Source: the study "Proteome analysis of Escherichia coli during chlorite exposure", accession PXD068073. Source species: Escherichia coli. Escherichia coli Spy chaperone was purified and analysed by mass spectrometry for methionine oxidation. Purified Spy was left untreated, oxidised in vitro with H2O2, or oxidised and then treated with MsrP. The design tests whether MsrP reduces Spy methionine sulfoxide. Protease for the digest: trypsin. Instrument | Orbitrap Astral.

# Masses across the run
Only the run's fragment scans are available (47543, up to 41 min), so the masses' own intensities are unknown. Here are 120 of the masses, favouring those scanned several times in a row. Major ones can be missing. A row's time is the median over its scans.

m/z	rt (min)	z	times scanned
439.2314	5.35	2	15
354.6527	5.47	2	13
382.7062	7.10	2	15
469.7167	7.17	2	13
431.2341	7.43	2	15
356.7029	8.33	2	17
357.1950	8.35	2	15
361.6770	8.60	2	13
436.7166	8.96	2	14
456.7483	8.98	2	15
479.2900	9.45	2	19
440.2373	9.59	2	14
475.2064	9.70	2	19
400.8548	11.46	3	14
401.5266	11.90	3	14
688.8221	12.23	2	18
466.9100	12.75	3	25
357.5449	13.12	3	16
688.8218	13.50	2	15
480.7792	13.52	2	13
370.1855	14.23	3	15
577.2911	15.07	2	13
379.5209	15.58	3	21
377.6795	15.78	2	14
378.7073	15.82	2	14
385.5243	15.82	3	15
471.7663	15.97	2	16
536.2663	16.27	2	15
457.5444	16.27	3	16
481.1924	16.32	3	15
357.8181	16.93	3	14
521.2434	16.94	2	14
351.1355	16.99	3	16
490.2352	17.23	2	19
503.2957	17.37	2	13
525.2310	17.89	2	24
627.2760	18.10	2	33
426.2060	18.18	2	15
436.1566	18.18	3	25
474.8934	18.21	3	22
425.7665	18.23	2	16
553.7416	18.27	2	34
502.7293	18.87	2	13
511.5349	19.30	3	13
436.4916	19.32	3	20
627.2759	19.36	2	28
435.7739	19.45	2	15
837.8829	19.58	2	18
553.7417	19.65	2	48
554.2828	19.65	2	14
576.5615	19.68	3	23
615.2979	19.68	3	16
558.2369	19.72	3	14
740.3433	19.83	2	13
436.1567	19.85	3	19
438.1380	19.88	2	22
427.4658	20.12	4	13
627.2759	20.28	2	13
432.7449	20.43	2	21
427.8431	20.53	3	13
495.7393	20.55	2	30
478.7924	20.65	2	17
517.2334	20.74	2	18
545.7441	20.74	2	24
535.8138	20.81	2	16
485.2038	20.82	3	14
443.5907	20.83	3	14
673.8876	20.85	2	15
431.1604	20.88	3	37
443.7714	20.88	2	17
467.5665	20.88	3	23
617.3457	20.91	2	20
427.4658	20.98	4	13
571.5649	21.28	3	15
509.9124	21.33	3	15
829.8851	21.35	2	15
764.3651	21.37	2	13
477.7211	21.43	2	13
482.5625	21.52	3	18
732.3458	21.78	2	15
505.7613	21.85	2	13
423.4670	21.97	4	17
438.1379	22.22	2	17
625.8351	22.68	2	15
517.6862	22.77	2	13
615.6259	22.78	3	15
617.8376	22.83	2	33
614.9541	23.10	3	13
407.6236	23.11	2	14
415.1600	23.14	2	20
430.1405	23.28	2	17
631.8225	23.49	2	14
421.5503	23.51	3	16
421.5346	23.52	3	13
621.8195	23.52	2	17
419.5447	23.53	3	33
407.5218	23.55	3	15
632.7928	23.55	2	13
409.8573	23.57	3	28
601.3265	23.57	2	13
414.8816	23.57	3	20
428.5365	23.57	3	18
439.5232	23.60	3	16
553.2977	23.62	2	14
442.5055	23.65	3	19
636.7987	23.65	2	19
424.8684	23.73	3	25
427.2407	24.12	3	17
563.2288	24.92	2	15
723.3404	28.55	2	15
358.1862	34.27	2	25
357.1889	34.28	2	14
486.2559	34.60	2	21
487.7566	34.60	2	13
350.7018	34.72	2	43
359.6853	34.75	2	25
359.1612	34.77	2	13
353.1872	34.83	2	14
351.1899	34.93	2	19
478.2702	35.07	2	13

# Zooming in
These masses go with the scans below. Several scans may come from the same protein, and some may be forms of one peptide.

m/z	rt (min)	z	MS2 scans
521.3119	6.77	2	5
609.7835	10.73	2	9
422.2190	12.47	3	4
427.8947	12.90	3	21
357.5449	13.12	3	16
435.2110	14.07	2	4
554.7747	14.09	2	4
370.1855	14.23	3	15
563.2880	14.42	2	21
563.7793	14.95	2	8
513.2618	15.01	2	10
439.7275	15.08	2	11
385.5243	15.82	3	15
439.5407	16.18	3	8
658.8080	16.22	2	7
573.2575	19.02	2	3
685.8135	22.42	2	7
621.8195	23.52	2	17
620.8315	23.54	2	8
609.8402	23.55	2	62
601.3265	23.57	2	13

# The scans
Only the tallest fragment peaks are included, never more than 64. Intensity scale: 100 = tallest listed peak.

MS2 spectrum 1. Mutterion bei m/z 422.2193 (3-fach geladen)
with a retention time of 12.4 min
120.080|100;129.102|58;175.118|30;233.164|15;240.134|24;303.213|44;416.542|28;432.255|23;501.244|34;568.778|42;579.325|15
Peptide call: KQFN(-nh3)ANFEKR (unlikely, 35%) or KQFNAN(-nh3)FEKR (unlikely, 20%) or KQ(-nh3)FNANFEKR (unlikely, 20%)
Fragment ions, taking the likeliest candidate: 120.080 is b_2-H2O 2+ | 175.118 is y_1 | 240.134 is b_2-NH3 | 303.213 is y_2 | 416.542 is precursor-NH3 3+ | 432.255 is y_3 | 501.244 is b_4 | 568.778 is y_9 2+ | 579.325 is y_4

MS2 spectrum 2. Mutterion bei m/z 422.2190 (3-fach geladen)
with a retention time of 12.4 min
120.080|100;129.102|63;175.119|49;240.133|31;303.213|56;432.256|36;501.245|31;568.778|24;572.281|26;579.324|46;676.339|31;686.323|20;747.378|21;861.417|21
Peptide call: KQFNAN(-nh3)FEKR (possible, 55%) or KQFN(-nh3)ANFEKR (unlikely, 15%)
Fragment ions, taking the likeliest candidate: 120.080 is b_2-H2O 2+ | 175.119 is y_1 | 240.133 is b_2-NH3 | 303.213 is y_2 | 432.256 is y_3 | 501.245 is b_4-NH3 | 568.778 is y_9 2+ | 572.281 is b_5-NH3 | 579.324 is y_4 | 676.339 is y_5 | 686.323 is b_6 | 747.378 is y_6 | 861.417 is y_7

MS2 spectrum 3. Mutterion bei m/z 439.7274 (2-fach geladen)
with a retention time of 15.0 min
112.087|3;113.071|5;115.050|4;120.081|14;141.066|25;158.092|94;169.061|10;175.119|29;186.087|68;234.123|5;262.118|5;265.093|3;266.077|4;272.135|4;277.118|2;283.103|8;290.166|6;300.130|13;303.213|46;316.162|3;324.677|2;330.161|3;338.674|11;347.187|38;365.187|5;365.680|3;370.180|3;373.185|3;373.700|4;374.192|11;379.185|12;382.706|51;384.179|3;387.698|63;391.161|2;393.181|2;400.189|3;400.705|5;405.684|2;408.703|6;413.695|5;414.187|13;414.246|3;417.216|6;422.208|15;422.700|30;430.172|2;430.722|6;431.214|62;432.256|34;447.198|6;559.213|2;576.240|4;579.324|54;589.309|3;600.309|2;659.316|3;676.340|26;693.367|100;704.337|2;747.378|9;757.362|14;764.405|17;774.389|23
Peptide call: NANFEKR (confident, 99%)
Fragment ions: 112.087 is R-NH3 immonium | 120.081 is F immonium | 158.092 is a_2 | 169.061 is b_2-NH3 | 175.119 is y_1 | 186.087 is b_2 | 234.123 is internal-NF-CO | 262.118 is internal-NF | 272.135 is a_3 | 277.118 is internal-FE | 283.103 is b_3-NH3 | 290.166 is y_4 2+ | 300.130 is b_3 | 303.213 is y_2 | 338.674 is y_5-NH3 2+ | 347.187 is y_5 2+ | 373.700 is y_6-H2O 2+ | 374.192 is y_6-NH3 2+ | 382.706 is y_6 2+ | 391.161 is internal-NFE | 414.246 is y_3-H2O | 430.172 is b_4-NH3 | 430.722 is precursor-H2O 2+ | 431.214 is precursor-NH3 2+ | 432.256 is y_3 | 447.198 is b_4 | 559.213 is b_5-NH3 | 576.240 is b_5 | 579.324 is y_4 | 676.340 is y_5-NH3 | 693.367 is y_5 | 704.337 is b_6 | 747.378 is y_6-NH3 | 764.405 is y_6

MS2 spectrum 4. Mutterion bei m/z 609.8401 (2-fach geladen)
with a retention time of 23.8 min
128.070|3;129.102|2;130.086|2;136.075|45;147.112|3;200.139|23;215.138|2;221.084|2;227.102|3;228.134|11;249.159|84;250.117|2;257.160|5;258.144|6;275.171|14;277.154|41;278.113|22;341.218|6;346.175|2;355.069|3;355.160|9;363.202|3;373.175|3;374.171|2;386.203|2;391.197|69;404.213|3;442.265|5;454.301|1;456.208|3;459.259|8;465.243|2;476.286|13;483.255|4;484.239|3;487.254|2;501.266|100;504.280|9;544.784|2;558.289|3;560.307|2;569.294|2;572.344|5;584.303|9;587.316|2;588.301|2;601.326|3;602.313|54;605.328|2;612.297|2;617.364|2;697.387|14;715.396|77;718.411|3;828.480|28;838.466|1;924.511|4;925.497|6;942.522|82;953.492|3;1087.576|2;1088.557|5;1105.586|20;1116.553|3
Peptide call: IYNILTPEQK (confident, 99%)
Fragment ions: 129.102 is y_1-H2O | 130.086 is y_1-NH3 | 136.075 is Y immonium | 147.112 is y_1 | 200.139 is internal-NI-CO | 215.138 is internal-LT | 227.102 is internal-PE | 228.134 is internal-NI | 249.159 is a_2 | 250.117 is internal-YN-CO | 257.160 is y_2-H2O | 258.144 is y_2-NH3 | 275.171 is y_2 | 277.154 is b_2 | 278.113 is internal-YN | 341.218 is internal-NIL | 355.160 is internal-PEQ | 363.202 is a_3 | 374.171 is b_3-NH3 | 386.203 is y_3-H2O | 391.197 is b_3 | 404.213 is y_3 | 442.265 is internal-NILT | 456.208 is internal-TPEQ | 476.286 is a_4 | 483.255 is y_4-H2O | 484.239 is y_4-NH3 | 487.254 is b_4-NH3 | 501.266 is y_4 | 504.280 is b_4 | 544.784 is y_9-NH3 2+ | 584.303 is y_5-H2O | 601.326 is precursor-NH3 2+ | 602.313 is y_5 | 617.364 is b_5 | 697.387 is y_6-H2O | 715.396 is y_6 | 718.411 is b_6 | 828.480 is y_7 | 924.511 is y_8-H2O | 925.497 is y_8-NH3 | 942.522 is y_8 | 1087.576 is y_9-H2O | 1088.557 is y_9-NH3 | 1105.586 is y_9

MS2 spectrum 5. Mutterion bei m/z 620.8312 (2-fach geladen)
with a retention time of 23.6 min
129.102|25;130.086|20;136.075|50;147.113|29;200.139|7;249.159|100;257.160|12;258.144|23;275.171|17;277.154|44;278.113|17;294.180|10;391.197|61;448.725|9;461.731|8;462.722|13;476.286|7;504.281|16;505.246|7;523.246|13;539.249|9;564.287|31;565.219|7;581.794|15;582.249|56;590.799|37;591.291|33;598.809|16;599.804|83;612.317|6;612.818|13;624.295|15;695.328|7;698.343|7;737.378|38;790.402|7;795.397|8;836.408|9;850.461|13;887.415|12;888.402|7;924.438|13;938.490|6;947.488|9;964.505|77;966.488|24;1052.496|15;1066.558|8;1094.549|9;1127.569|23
Relative to scan 4, this peptide measures about 21.98 Da heavier. Shared peaks include scan 4's b_2, b_3, b_4, y_1 and y_2. Shifted by that mass: scan 4's y_4 to 523.246, y_5 to 624.295, y_6 to 737.378, y_7 to 850.461, y_8 to 964.505.
Peptide call: IYNILTPEQK and a sodium ion in place of a proton (+21.982 Da), position not fixed by the fragments (probable, 90%)
Fragment ions: 129.102 is y_1-H2O | 130.086 is y_1-NH3 | 136.075 is Y immonium | 147.113 is y_1 | 249.159 is a_2 | 257.160 is y_2-H2O | 258.144 is y_2-NH3 | 275.171 is y_2 | 277.154 is b_2 | 278.113 is internal-YN | 391.197 is b_3 | 476.286 is a_4 | 504.281 is b_4 | 523.246 is y_4 | 564.287 is y_9 2+ | 612.317 is precursor-NH3 2+ | 624.295 is y_5 | 737.378 is y_6 | 850.461 is y_7 | 938.490 is a_8 | 964.505 is y_8 | 966.488 is b_8 | 1066.558 is a_9 | 1094.549 is b_9 | 1127.569 is y_9

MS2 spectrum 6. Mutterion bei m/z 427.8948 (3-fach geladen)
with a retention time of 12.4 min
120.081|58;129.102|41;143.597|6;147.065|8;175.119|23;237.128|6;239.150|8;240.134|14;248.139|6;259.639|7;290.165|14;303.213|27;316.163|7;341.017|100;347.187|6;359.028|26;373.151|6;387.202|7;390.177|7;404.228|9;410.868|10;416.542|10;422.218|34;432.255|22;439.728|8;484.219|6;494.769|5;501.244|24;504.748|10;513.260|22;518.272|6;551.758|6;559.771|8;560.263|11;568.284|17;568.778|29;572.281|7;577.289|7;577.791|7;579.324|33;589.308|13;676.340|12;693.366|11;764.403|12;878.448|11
Against scan 3, this peptide measures about 403.22 Da heavier. The peaks in common include that scan's y_1, y_2, y_3, y_4, y_4 2+, y_5, y_5 2+ and y_6. Shifted by that mass: that scan's b_2 to 589.308 (b_5 here).
Peptide call: KQFNANFEKR (confident, 99%)
Fragment ions: 120.081 is b_2-H2O 2+ | 143.597 is y_2-NH3 2+ | 175.119 is y_1 | 239.150 is b_2-H2O | 240.134 is b_2-NH3 | 259.639 is b_4 2+ | 290.165 is y_4 2+ | 303.213 is y_2 | 347.187 is y_5 2+ | 387.202 is b_3-NH3 | 390.177 is internal-QFN | 404.228 is b_3 | 422.218 is precursor-NH3 3+ | 432.255 is y_3 | 439.728 is y_7 2+ | 501.244 is b_4-NH3 | 504.748 is y_8-NH3 2+ | 513.260 is y_8 2+ | 518.272 is b_4 | 568.284 is y_9-H2O 2+ | 568.778 is y_9-NH3 2+ | 572.281 is b_5-NH3 | 577.289 is y_9 2+ | 577.791 is y_9 2+ 13C | 579.324 is y_4 | 589.308 is b_5 | 676.340 is y_5-NH3 | 693.366 is y_5 | 764.403 is y_6 | 878.448 is y_7

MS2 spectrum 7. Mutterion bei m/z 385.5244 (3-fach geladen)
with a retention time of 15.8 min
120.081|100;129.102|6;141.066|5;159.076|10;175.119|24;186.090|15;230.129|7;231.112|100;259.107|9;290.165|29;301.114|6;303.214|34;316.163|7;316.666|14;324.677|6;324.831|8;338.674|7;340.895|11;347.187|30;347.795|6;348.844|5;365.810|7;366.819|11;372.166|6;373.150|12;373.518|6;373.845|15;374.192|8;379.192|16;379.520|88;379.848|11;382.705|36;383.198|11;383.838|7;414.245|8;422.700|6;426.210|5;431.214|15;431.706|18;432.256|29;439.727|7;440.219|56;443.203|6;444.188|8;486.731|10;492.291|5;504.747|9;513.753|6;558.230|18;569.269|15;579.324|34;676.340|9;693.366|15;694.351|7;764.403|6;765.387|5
Compared with scan 6, this peptide measures about 127.11 Da lighter. The peaks in common include scan 6's y_1, y_2, y_3, y_4, y_4 2+, y_5, y_5 2+ and y_6.
Peptide call: QFN(deam)ANFEKR (possible, 60%) or QFNAN(deam)FEKR (unlikely, 25%) or Q(deam)FNANFEKR (unlikely, 10%)
Fragment ions, taking the likeliest candidate: 120.081 is F immonium | 175.119 is y_1 | 259.107 is b_2-NH3 | 290.165 is y_4 2+ | 301.114 is internal-N(deam)AN | 303.214 is y_2 | 338.674 is y_5-NH3 2+ | 347.187 is y_5 2+ | 373.150 is b_3-H2O | 374.192 is y_6-NH3 2+ | 379.520 is precursor-H2O 3+ | 379.848 is precursor-NH3 3+ | 382.705 is y_6 2+ | 414.245 is y_3-H2O | 431.214 is y_7-H2O 2+ | 431.706 is y_7-NH3 2+ | 432.256 is y_3 | 440.219 is y_7 2+ | 444.188 is b_4-H2O | 504.747 is y_8-H2O 2+ | 513.753 is y_8 2+ | 558.230 is b_5-H2O | 579.324 is y_4 | 676.340 is y_5-NH3 | 693.366 is y_5 | 764.403 is y_6

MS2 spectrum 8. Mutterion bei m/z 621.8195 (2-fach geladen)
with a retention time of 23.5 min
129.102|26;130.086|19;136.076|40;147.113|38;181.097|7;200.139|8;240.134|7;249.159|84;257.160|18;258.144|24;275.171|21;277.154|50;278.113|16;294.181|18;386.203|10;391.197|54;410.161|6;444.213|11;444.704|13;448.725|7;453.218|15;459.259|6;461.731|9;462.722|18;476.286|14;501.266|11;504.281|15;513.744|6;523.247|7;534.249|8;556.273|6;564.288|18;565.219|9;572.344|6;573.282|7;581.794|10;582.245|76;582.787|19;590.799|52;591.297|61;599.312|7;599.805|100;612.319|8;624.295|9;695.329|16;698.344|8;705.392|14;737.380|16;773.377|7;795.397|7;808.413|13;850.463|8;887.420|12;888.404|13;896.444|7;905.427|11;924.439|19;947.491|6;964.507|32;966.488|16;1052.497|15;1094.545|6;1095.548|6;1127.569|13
Compared with scan 4, this peptide measures about 23.96 Da heavier. Recurring here: scan 4's b_2, b_3, b_4, y_1 and y_2. Moved by the same mass: that scan's y_8 to 966.488.
Peptide call: IYNILTPEQK with an aluminium ion in place of three protons (+23.958 Da); the site is not settled (probable, 90%)
Fragment ions: 129.102 is y_1-H2O | 130.086 is y_1-NH3 | 136.076 is Y immonium | 147.113 is y_1 | 249.159 is a_2 | 257.160 is y_2-H2O | 258.144 is y_2-NH3 | 275.171 is y_2 | 277.154 is b_2 | 391.197 is b_3 | 410.161 is y_3-H2O | 476.286 is a_4 | 504.281 is b_4 | 556.273 is y_9-H2O 2+ | 966.488 is y_8

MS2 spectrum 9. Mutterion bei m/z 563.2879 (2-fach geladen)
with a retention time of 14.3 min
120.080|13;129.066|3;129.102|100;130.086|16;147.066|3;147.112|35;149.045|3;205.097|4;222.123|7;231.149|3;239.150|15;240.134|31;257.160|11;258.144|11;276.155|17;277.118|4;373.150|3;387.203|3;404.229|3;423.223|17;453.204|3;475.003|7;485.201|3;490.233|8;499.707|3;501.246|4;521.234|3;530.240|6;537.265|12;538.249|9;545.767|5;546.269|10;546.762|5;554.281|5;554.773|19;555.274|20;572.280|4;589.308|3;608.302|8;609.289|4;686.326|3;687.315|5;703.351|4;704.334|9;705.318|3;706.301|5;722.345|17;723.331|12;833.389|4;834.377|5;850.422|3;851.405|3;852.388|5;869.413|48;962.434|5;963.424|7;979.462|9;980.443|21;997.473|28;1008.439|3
Compared with scan 6, the neutral mass is about 156.10 Da lighter. Recurring here: scan 6's b_3 and b_5. Shifted by that mass: scan 6's y_2 to 147.112 (y_1 here), y_3 to 276.155 (y_2 here), y_4 to 423.223 (y_3 here), y_5 to 537.265 (y_4 here), y_6 to 608.302 (y_5 here).
Peptide call: KQFNANFEK (confident, 99%)
Fragment ions: 120.080 is F immonium | 129.102 is y_1-H2O | 130.086 is y_1-NH3 | 147.112 is y_1 | 239.150 is b_2-H2O | 240.134 is b_2-NH3 | 257.160 is b_2 | 258.144 is y_2-H2O | 276.155 is y_2 | 277.118 is internal-FE | 387.203 is b_3-NH3 | 404.229 is b_3 | 423.223 is y_3 | 490.233 is b_8 2+ | 501.246 is b_4-NH3 | 537.265 is y_4 | 554.281 is precursor-H2O 2+ | 554.773 is precursor-NH3 2+ | 555.274 is precursor-NH3 2+ 13C | 572.280 is b_5-NH3 | 589.308 is b_5 | 608.302 is y_5 | 686.326 is b_6-NH3 | 703.351 is b_6 | 704.334 is y_6-H2O | 705.318 is y_6-NH3 | 722.345 is y_6 | 833.389 is b_7-NH3 | 850.422 is b_7 | 851.405 is y_7-H2O | 852.388 is y_7-NH3 | 869.413 is y_7 | 962.434 is b_8-NH3 | 979.462 is b_8 | 980.443 is y_8-NH3 | 997.473 is y_8

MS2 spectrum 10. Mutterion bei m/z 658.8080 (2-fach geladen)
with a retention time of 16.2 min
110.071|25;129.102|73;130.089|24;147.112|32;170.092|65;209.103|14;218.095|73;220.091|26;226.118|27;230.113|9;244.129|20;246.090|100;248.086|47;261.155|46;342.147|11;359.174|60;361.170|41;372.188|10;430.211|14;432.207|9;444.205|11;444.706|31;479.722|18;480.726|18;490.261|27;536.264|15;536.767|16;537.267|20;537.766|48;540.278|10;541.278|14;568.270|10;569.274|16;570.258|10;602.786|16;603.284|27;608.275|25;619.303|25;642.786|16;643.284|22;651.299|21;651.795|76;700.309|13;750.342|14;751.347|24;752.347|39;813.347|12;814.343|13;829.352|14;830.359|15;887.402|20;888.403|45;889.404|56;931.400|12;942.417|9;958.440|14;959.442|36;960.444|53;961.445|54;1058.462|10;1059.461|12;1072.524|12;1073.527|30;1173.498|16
Peptide call: NMLAHMETQNK (confident, 99%)
Fragment ions: 110.071 is H immonium | 129.102 is y_1-H2O | 147.112 is y_1 | 218.095 is a_2 | 244.129 is y_2-NH3 | 246.090 is b_2 | 261.155 is y_2 | 342.147 is b_3-NH3 | 359.174 is b_3 | 372.188 is y_3-NH3 | 430.211 is b_4 | 444.205 is y_7 2+ | 479.722 is y_8 2+ | 490.261 is y_4 | 536.264 is y_9 2+ | 536.767 is y_9 2+ 13C | 537.267 is y_9 2+ 13C2 | 619.303 is y_5 | 750.342 is y_6 | 887.402 is y_7 | 958.440 is y_8

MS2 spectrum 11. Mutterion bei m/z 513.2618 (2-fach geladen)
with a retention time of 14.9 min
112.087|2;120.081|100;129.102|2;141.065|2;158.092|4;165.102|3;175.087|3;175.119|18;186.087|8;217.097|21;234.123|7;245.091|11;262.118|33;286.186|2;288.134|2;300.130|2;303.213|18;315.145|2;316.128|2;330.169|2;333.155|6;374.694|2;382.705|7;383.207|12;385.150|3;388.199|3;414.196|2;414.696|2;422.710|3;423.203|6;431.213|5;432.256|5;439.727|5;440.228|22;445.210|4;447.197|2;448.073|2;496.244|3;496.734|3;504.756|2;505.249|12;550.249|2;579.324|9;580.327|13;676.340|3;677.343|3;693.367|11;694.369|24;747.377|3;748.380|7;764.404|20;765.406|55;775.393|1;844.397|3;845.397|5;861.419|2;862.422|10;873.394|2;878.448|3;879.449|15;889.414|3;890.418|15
Against scan 3, this peptide measures about 147.07 Da heavier. Shared peaks include scan 3's y_1, y_2, y_3, y_4, y_5, y_6 and y_6 2+. Moved by the same mass: scan 3's b_2 to 333.155 (b_3 here), b_3 to 447.197 (b_4 here).
Peptide call: FNANFEKR (confident, 99%)
Fragment ions: 112.087 is R-NH3 immonium | 120.081 is F immonium | 158.092 is y_1-NH3 | 175.119 is y_1 | 186.087 is internal-NA | 234.123 is a_2 | 245.091 is b_2-NH3 | 262.118 is b_2 | 286.186 is y_2-NH3 | 300.130 is internal-NAN | 303.213 is y_2 | 315.145 is b_3-H2O | 316.128 is b_3-NH3 | 333.155 is b_3 | 382.705 is y_6 2+ | 431.213 is y_7-NH3 2+ | 432.256 is y_3 | 439.727 is y_7 2+ | 447.197 is b_4 | 579.324 is y_4 | 676.340 is y_5-NH3 | 693.367 is y_5 | 747.377 is y_6-NH3 | 764.404 is y_6 | 861.419 is y_7-NH3 | 878.448 is y_7

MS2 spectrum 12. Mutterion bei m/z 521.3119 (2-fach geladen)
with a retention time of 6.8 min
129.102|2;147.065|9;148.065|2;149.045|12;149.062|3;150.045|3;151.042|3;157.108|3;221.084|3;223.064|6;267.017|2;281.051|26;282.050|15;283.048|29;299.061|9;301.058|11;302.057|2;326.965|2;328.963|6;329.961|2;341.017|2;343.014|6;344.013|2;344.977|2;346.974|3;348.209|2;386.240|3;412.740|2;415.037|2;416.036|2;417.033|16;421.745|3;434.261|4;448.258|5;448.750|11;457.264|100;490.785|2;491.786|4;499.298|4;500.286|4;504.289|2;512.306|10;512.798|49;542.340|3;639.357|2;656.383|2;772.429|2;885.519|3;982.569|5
Peptide call: RLTERPAAK (confident, 99%)
Fragment ions: 129.102 is y_1-H2O | 386.240 is y_4 | 412.740 is b_7 2+ | 434.261 is y_8-H2O 2+ | 448.258 is b_8 2+ | 500.286 is b_4 | 512.306 is precursor-H2O 2+ | 512.798 is precursor-NH3 2+ | 542.340 is y_5 | 639.357 is b_5-NH3 | 656.383 is b_5 | 772.429 is y_7 | 885.519 is y_8

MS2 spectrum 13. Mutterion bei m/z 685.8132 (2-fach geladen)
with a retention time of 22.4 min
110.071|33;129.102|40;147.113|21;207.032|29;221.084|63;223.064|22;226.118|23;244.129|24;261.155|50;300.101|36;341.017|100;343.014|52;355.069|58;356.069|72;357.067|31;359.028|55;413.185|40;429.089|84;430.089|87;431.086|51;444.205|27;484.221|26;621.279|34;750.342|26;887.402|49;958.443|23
Relative to scan 10, this peptide measures about 54.01 Da heavier. Recurring here: that scan's y_1, y_2, y_6, y_7, y_7 2+ and y_8. Shifted by that mass: scan 10's b_2 to 300.101 (b_3 here), b_3 to 413.185 (b_4 here), b_4 to 484.221 (b_5 here).
Peptide call: AN(-nh3)MLAHMETQNK (likely, 70%)
Fragment ions: 110.071 is H immonium | 129.102 is y_1-H2O | 147.113 is y_1 | 244.129 is y_2-NH3 | 261.155 is y_2 | 300.101 is b_3 | 413.185 is b_4 | 444.205 is y_7 2+ | 484.221 is b_5 | 621.279 is b_6 | 750.342 is y_6 | 887.402 is y_7 | 958.443 is y_8

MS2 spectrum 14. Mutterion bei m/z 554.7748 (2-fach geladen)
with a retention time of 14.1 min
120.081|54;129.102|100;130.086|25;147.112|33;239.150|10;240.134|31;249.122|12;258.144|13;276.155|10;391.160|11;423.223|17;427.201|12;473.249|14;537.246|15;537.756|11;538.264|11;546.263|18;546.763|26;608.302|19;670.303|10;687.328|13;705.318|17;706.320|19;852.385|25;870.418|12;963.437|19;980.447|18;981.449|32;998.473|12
Compared with scan 9, the neutral mass is about 17.03 Da lighter. The peaks in common include scan 9's y_1, y_2, y_3 and y_5. Shifted by that mass: scan 9's y_6 to 705.318, y_7 to 852.385, y_8 to 980.447.
Peptide call: KQFN(-nh3)ANFEK (likely, 65%) or KQFNAN(-nh3)FEK (unlikely, 10%)
Fragment ions, taking the likeliest candidate: 120.081 is F immonium | 129.102 is y_1-H2O | 130.086 is y_1-NH3 | 147.112 is y_1 | 239.150 is b_2-H2O | 240.134 is b_2-NH3 | 258.144 is y_2-H2O | 276.155 is y_2 | 391.160 is internal-NFE | 423.223 is y_3 | 546.263 is precursor-NH3 2+ | 608.302 is y_5 | 705.318 is y_6 | 852.385 is y_7 | 980.447 is y_8

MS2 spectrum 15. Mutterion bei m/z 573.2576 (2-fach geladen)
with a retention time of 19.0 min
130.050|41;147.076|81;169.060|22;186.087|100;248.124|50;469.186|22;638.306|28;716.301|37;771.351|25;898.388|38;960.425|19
Peptide call: ANMLAHMETQ (confident, 99%)
Fragment ions: 130.050 is y_1-NH3 | 147.076 is y_1 | 169.060 is b_2-NH3 | 186.087 is b_2 | 248.124 is y_2 | 469.186 is internal-AHME | 638.306 is b_6 | 716.301 is y_6 | 898.388 is b_8 | 960.425 is y_8

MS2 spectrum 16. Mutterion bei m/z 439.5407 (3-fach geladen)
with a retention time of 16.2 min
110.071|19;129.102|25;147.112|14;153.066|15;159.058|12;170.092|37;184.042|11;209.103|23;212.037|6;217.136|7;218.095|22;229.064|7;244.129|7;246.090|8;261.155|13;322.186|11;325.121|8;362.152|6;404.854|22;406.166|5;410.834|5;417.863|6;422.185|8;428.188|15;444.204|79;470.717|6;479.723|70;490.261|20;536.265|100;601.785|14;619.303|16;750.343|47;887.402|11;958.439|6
The same neutral mass as scan 10, in a different charge state and at about the same time. The peaks in common include that scan's y_4, y_5, y_6, y_7, y_7 2+, y_8, y_8 2+ and y_9 2+.
Peptide call: NMLAHMETQNK (confident, 99%)
Fragment ions: 110.071 is H immonium | 129.102 is y_1-H2O | 147.112 is y_1 | 209.103 is internal-AH | 218.095 is a_2 | 229.064 is b_2-NH3 | 244.129 is y_2-NH3 | 246.090 is b_2 | 261.155 is y_2 | 322.186 is internal-LAH | 444.204 is y_7 2+ | 470.717 is y_8-H2O 2+ | 479.723 is y_8 2+ | 490.261 is y_4 | 536.265 is y_9 2+ | 601.785 is y_10 2+ | 619.303 is y_5 | 750.343 is y_6 | 887.402 is y_7 | 958.439 is y_8

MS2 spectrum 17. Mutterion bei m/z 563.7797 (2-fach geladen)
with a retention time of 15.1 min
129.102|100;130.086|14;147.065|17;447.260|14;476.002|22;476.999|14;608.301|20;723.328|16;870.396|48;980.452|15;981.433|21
Relative to scan 9, the neutral mass is about 0.98 Da heavier. The peaks in common include scan 9's y_5. Shifted by that mass: that scan's b_8 to 980.452, y_6 to 723.328, y_7 to 870.396.
Peptide call: KQFN(deam)ANFEK (probable, 90%) or KQFNAN(deam)FEK (unlikely, 10%)
Fragment ions, taking the likeliest candidate: 129.102 is y_1-H2O | 130.086 is y_1-NH3 | 608.301 is y_5 | 723.328 is y_6 | 870.396 is y_7 | 980.452 is b_8 | 981.433 is y_8-NH3

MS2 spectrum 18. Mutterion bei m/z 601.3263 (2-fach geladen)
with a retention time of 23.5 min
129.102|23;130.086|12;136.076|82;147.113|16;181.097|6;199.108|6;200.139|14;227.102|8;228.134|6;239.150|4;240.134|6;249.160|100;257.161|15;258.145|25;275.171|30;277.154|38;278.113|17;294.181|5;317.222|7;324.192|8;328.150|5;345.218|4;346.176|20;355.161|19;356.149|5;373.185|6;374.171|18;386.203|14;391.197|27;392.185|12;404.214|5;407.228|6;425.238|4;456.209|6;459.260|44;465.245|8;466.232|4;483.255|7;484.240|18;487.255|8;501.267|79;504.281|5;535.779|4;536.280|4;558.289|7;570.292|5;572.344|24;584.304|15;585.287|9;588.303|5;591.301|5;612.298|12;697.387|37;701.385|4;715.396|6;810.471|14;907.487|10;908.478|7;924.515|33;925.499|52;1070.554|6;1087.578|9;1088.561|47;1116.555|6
Compared with scan 4, this peptide measures about 17.03 Da lighter. Shared peaks include that scan's b_2, y_1, y_2, y_3, y_4 and y_6. Shifted by that mass: that scan's b_3 to 374.171, b_4 to 487.255, b_6 to 701.385, y_8 to 925.499, y_9 to 1088.561.
Peptide call: IYN(-nh3)ILTPEQK (possible, 55%)
Fragment ions: 129.102 is y_1-H2O | 130.086 is y_1-NH3 | 136.076 is Y immonium | 147.113 is y_1 | 181.097 is internal-TP-H2O | 199.108 is internal-TP | 227.102 is internal-PE | 249.160 is a_2 | 257.161 is y_2-H2O | 258.145 is y_2-NH3 | 275.171 is y_2 | 277.154 is b_2 | 324.192 is internal-N(-nh3)IL | 328.150 is internal-TPE | 346.176 is a_3 | 355.161 is internal-PEQ | 374.171 is b_3 | 386.203 is y_3-H2O | 404.214 is y_3 | 425.238 is internal-N(-nh3)ILT | 456.209 is internal-TPEQ | 459.260 is a_4 | 483.255 is y_4-H2O | 484.240 is y_4-NH3 | 487.255 is b_4 | 501.267 is y_4 | 535.779 is y_9-H2O 2+ | 536.280 is y_9-H2O 2+ 13C | 584.304 is y_5-H2O | 585.287 is y_5-NH3 | 697.387 is y_6-H2O | 701.385 is b_6 | 715.396 is y_6 | 810.471 is y_7-H2O | 907.487 is y_8-H2O | 908.478 is y_8-NH3 | 925.499 is y_8 | 1070.554 is y_9-H2O | 1088.561 is y_9

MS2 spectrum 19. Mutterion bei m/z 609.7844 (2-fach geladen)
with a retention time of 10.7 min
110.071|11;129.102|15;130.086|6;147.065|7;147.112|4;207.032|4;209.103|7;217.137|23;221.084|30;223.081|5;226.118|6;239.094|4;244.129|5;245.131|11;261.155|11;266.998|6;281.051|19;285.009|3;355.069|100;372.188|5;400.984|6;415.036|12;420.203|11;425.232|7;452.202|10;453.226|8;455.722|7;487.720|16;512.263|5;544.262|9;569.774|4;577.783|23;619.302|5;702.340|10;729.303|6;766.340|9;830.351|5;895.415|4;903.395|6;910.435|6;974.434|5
Relative to scan 16, the neutral mass is about 98.05 Da lighter. Recurring here: that scan's y_1, y_2 and y_5.
Peptide call: MLAHM(ox)ETQNK (confident, 99%)
Fragment ions: 110.071 is H immonium | 129.102 is y_1-H2O | 130.086 is y_1-NH3 | 147.112 is y_1 | 217.137 is a_2 | 244.129 is y_2-NH3 | 245.131 is b_2 | 261.155 is y_2 | 372.188 is y_3-NH3 | 420.203 is y_7-CH4SO 2+ | 425.232 is a_4 | 452.202 is y_7 2+ | 453.226 is b_4 | 455.722 is y_8-CH4SO 2+ | 487.720 is y_8 2+ | 512.263 is y_9-CH4SO 2+ | 544.262 is y_9 2+ | 577.783 is precursor-CH4SO 2+ | 619.302 is y_5 | 702.340 is y_6-CH4SO | 729.303 is b_6 | 766.340 is y_6 | 830.351 is b_7 | 903.395 is y_7 | 910.435 is y_8-CH4SO | 974.434 is y_8

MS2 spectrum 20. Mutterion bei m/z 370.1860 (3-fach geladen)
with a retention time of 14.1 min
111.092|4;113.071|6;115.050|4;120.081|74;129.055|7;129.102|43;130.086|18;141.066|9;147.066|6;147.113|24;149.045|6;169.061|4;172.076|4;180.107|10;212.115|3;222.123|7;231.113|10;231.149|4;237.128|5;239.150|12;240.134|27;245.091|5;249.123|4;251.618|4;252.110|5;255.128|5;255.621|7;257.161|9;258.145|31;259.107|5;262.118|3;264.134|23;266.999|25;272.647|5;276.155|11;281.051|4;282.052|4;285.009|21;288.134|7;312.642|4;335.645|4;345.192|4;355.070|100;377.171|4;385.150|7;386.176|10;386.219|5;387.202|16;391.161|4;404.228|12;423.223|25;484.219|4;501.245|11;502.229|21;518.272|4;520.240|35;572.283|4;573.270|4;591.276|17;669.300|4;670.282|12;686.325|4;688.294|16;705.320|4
Relative to scan 9, this peptide measures about 17.03 Da lighter. The peaks in common include that scan's b_2, b_3, y_1, y_2 and y_3. Shifted by that mass: scan 9's b_6 to 686.325, y_4 to 520.240, y_5 to 591.276, y_6 to 705.320.
Peptide call: KQFNAN(-nh3)FEK (likely, 75%)
Fragment ions: 120.081 is b_2-H2O 2+ | 129.102 is y_1-H2O | 130.086 is y_1-NH3 | 141.066 is internal-AN(-nh3)-CO | 147.113 is y_1 | 169.061 is internal-AN(-nh3) | 212.115 is y_3 2+ | 239.150 is b_2-H2O | 240.134 is b_2-NH3 | 245.091 is internal-N(-nh3)F | 251.618 is y_4-H2O 2+ | 252.110 is y_4-NH3 2+ | 257.161 is b_2 | 258.145 is y_2-H2O | 262.118 is internal-FN | 276.155 is y_2 | 386.219 is b_3-H2O | 387.202 is b_3-NH3 | 404.228 is b_3 | 423.223 is y_3 | 501.245 is b_4-NH3 | 502.229 is y_4-H2O | 518.272 is b_4 | 520.240 is y_4 | 572.283 is b_5-NH3 | 573.270 is y_5-H2O | 591.276 is y_5 | 669.300 is b_6-NH3 | 686.325 is b_6 | 688.294 is y_6-NH3 | 705.320 is y_6

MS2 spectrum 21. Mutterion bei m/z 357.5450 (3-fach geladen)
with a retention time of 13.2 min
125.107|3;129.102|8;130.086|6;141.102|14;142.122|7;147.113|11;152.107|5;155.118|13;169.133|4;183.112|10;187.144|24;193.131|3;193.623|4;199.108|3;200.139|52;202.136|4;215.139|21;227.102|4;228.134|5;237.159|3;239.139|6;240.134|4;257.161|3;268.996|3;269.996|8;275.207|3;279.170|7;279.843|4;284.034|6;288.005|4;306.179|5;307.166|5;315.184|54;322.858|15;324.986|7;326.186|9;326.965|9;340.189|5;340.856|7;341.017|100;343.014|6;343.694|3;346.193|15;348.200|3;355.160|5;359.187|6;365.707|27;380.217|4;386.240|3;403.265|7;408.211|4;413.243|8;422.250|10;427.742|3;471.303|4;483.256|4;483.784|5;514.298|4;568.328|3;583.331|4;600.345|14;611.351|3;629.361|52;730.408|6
Peptide call: NILTPEQKK (confident, 99%)
Fragment ions: 129.102 is y_1-H2O | 130.086 is y_1-NH3 | 147.113 is y_1 | 193.623 is y_3-NH3 2+ | 200.139 is a_2 | 202.136 is y_3 2+ | 228.134 is b_2 | 275.207 is y_2 | 306.179 is y_5-H2O 2+ | 315.184 is y_5 2+ | 355.160 is internal-PEQ | 365.707 is y_6 2+ | 386.240 is y_3-NH3 | 403.265 is y_3 | 413.243 is y_7-H2O 2+ | 422.250 is y_7 2+ | 483.256 is internal-PEQK | 514.298 is y_4-H2O | 611.351 is y_5-H2O | 629.361 is y_5 | 730.408 is y_6

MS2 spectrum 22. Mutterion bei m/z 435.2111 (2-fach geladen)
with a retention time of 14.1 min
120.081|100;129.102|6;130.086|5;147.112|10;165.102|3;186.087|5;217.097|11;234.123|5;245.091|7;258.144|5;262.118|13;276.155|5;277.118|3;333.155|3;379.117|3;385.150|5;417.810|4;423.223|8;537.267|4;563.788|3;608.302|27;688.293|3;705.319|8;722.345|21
Compared with scan 11, this peptide measures about 156.10 Da lighter. Recurring here: scan 11's b_2 and b_3. Shifted by that mass: that scan's y_2 to 147.112 (y_1 here), y_3 to 276.155 (y_2 here), y_4 to 423.223 (y_3 here), y_5 to 537.267 (y_4 here), y_6 to 608.302 (y_5 here).
Peptide call: FNANFEK (confident, 99%)
Fragment ions: 120.081 is F immonium | 129.102 is y_1-H2O | 130.086 is y_1-NH3 | 147.112 is y_1 | 186.087 is internal-NA | 234.123 is a_2 | 245.091 is b_2-NH3 | 258.144 is y_2-H2O | 262.118 is b_2 | 276.155 is y_2 | 277.118 is internal-FE | 333.155 is b_3 | 423.223 is y_3 | 537.267 is y_4 | 608.302 is y_5 | 705.319 is y_6-NH3 | 722.345 is y_6

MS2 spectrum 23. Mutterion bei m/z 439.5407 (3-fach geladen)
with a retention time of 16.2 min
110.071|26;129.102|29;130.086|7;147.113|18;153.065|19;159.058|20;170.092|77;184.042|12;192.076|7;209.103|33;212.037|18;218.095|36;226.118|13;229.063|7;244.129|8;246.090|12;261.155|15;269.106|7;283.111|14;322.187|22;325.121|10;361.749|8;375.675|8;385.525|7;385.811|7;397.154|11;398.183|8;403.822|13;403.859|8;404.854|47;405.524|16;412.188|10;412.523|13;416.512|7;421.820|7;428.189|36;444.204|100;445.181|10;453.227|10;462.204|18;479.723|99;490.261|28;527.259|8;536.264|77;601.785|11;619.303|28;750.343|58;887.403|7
Same precursor as scan 16 and at about the same time. Shared peaks include that scan's y_4, y_5, y_6, y_7, y_7 2+, y_8 2+, y_9 2+ and y_10 2+.
Peptide call: NMLAHMETQNK (confident, 99%)
Fragment ions: 110.071 is H immonium | 129.102 is y_1-H2O | 130.086 is y_1-NH3 | 147.113 is y_1 | 209.103 is internal-AH | 218.095 is a_2 | 229.063 is b_2-NH3 | 244.129 is y_2-NH3 | 246.090 is b_2 | 261.155 is y_2 | 269.106 is internal-HM | 322.187 is internal-LAH | 375.675 is y_6 2+ | 444.204 is y_7 2+ | 453.227 is internal-MLAH | 479.723 is y_8 2+ | 490.261 is y_4 | 527.259 is y_9-H2O 2+ | 536.264 is y_9 2+ | 601.785 is y_10 2+ | 619.303 is y_5 | 750.343 is y_6 | 887.403 is y_7

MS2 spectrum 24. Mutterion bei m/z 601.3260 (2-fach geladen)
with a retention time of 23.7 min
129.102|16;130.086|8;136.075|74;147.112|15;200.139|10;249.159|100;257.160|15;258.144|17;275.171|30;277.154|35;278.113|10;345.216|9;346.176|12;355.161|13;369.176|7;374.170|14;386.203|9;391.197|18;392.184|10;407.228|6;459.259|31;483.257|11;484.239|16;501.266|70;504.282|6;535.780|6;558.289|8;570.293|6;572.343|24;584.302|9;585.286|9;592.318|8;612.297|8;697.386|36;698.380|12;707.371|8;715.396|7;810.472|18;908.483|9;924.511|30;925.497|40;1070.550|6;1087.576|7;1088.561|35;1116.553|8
Peptide call: unidentified

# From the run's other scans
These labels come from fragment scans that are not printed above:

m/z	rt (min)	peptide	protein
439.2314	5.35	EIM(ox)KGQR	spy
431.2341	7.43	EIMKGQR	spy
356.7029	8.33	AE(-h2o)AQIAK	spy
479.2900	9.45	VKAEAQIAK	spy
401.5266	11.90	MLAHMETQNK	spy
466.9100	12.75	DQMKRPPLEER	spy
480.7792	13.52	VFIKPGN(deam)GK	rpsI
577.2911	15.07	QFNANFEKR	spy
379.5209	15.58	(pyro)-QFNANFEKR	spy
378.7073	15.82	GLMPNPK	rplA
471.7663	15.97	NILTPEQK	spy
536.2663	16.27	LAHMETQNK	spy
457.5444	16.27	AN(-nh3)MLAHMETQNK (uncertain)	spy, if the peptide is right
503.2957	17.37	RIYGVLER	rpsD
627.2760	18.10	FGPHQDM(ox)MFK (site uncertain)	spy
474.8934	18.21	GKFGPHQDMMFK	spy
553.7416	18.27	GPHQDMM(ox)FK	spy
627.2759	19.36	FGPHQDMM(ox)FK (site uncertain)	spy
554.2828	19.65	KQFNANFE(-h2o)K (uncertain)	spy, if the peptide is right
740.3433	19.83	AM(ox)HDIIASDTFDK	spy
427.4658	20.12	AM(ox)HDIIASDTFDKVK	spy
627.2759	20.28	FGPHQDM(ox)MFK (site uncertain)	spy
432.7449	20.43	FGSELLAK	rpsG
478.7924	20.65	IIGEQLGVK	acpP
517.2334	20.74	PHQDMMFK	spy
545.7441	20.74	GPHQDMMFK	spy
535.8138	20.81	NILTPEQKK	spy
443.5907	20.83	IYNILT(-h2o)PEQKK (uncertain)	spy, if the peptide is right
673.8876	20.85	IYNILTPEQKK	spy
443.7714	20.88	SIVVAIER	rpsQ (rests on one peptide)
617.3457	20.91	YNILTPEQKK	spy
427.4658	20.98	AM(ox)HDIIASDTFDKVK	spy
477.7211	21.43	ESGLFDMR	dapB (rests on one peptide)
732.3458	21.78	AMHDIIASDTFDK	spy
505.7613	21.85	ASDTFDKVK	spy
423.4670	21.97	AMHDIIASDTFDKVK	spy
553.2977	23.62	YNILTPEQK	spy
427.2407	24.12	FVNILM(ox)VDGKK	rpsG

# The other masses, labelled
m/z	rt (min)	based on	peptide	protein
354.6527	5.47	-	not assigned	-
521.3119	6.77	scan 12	RLTERPAAK	spy
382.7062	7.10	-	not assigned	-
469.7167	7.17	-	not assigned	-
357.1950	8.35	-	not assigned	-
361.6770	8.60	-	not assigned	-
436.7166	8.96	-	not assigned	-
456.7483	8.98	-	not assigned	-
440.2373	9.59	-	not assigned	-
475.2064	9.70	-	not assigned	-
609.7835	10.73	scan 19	MLAHM(ox)ETQNK	spy
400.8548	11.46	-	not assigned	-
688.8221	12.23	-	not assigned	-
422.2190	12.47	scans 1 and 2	KQFNAN(-nh3)FEKR (uncertain)	spy, if the peptide is right
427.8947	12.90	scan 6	KQFNANFEKR	spy
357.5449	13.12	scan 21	NILTPEQKK	spy
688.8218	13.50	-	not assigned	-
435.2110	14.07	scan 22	FNANFEK	spy
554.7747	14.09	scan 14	KQFN(-nh3)ANFEK (uncertain)	spy, if the peptide is right
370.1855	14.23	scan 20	KQFNAN(-nh3)FEK (uncertain)	spy, if the peptide is right
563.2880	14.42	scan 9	KQFNANFEK	spy
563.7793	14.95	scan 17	KQFN(deam)ANFEK (site uncertain)	spy
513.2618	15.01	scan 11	FNANFEKR	spy
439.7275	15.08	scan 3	NANFEKR	spy
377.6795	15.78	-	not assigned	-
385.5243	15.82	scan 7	QFN(deam)ANFEKR (site uncertain)	spy
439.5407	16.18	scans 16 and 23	NMLAHMETQNK	spy
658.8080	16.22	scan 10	NMLAHMETQNK	spy
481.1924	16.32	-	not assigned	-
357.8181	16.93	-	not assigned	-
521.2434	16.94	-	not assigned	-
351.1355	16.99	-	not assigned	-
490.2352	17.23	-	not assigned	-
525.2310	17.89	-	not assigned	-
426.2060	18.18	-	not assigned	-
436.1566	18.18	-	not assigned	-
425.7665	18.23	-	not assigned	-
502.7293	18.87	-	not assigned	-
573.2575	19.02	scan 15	ANMLAHMETQ	spy
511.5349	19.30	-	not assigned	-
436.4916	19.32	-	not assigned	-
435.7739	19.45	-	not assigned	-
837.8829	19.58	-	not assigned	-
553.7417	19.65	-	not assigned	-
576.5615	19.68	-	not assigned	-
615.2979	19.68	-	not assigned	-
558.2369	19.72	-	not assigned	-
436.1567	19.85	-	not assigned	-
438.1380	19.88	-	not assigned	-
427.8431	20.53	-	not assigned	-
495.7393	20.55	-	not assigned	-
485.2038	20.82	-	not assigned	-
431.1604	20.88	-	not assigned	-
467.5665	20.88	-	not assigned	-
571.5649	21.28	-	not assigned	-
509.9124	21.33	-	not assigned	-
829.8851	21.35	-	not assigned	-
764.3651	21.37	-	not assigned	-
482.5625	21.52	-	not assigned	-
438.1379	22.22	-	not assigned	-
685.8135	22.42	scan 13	AN(-nh3)MLAHMETQNK (uncertain)	spy, if the peptide is right
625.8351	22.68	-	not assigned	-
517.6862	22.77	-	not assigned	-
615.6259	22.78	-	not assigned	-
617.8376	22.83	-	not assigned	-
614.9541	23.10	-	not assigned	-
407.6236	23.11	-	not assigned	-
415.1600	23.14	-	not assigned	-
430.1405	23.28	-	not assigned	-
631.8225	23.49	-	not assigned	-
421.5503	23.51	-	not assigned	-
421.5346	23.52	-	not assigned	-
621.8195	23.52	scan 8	IYNILTPEQK with an aluminium ion in place of three protons (+23.958 Da) (unlocalised)	spy
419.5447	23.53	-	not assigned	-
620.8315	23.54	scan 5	IYNILTPEQK and a sodium ion in place of a proton (+21.982 Da), position not fixed by the fragments	spy
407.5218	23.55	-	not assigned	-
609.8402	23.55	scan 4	IYNILTPEQK	spy
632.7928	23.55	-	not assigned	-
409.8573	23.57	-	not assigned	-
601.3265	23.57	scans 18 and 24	IYN(-nh3)ILTPEQK (uncertain)	spy, if the peptide is right
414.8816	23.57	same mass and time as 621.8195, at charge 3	IYNILTPEQK and an aluminium ion in place of three protons (+23.958 Da), position not fixed by the fragments	spy
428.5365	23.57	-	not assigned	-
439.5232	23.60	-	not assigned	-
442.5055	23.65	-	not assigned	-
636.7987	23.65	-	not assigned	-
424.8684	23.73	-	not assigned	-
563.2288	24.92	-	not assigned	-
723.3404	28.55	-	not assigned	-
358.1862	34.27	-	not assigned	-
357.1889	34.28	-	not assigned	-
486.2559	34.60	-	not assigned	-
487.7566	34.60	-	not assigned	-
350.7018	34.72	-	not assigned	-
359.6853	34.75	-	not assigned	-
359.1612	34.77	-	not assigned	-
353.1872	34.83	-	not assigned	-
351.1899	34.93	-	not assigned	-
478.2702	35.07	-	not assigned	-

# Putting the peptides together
- Scans 3, 4, 5, 6, 7, 8, 9, 10, 11, 12, 15, 16, 17, 19, 21, 22 and 23: 12 peptides of Periplasmic chaperone Spy (spy, P77754). These scans cover residues 114-153 of its 161 residues. Scans 1, 2, 13, 14, 18 and 20 may belong here too.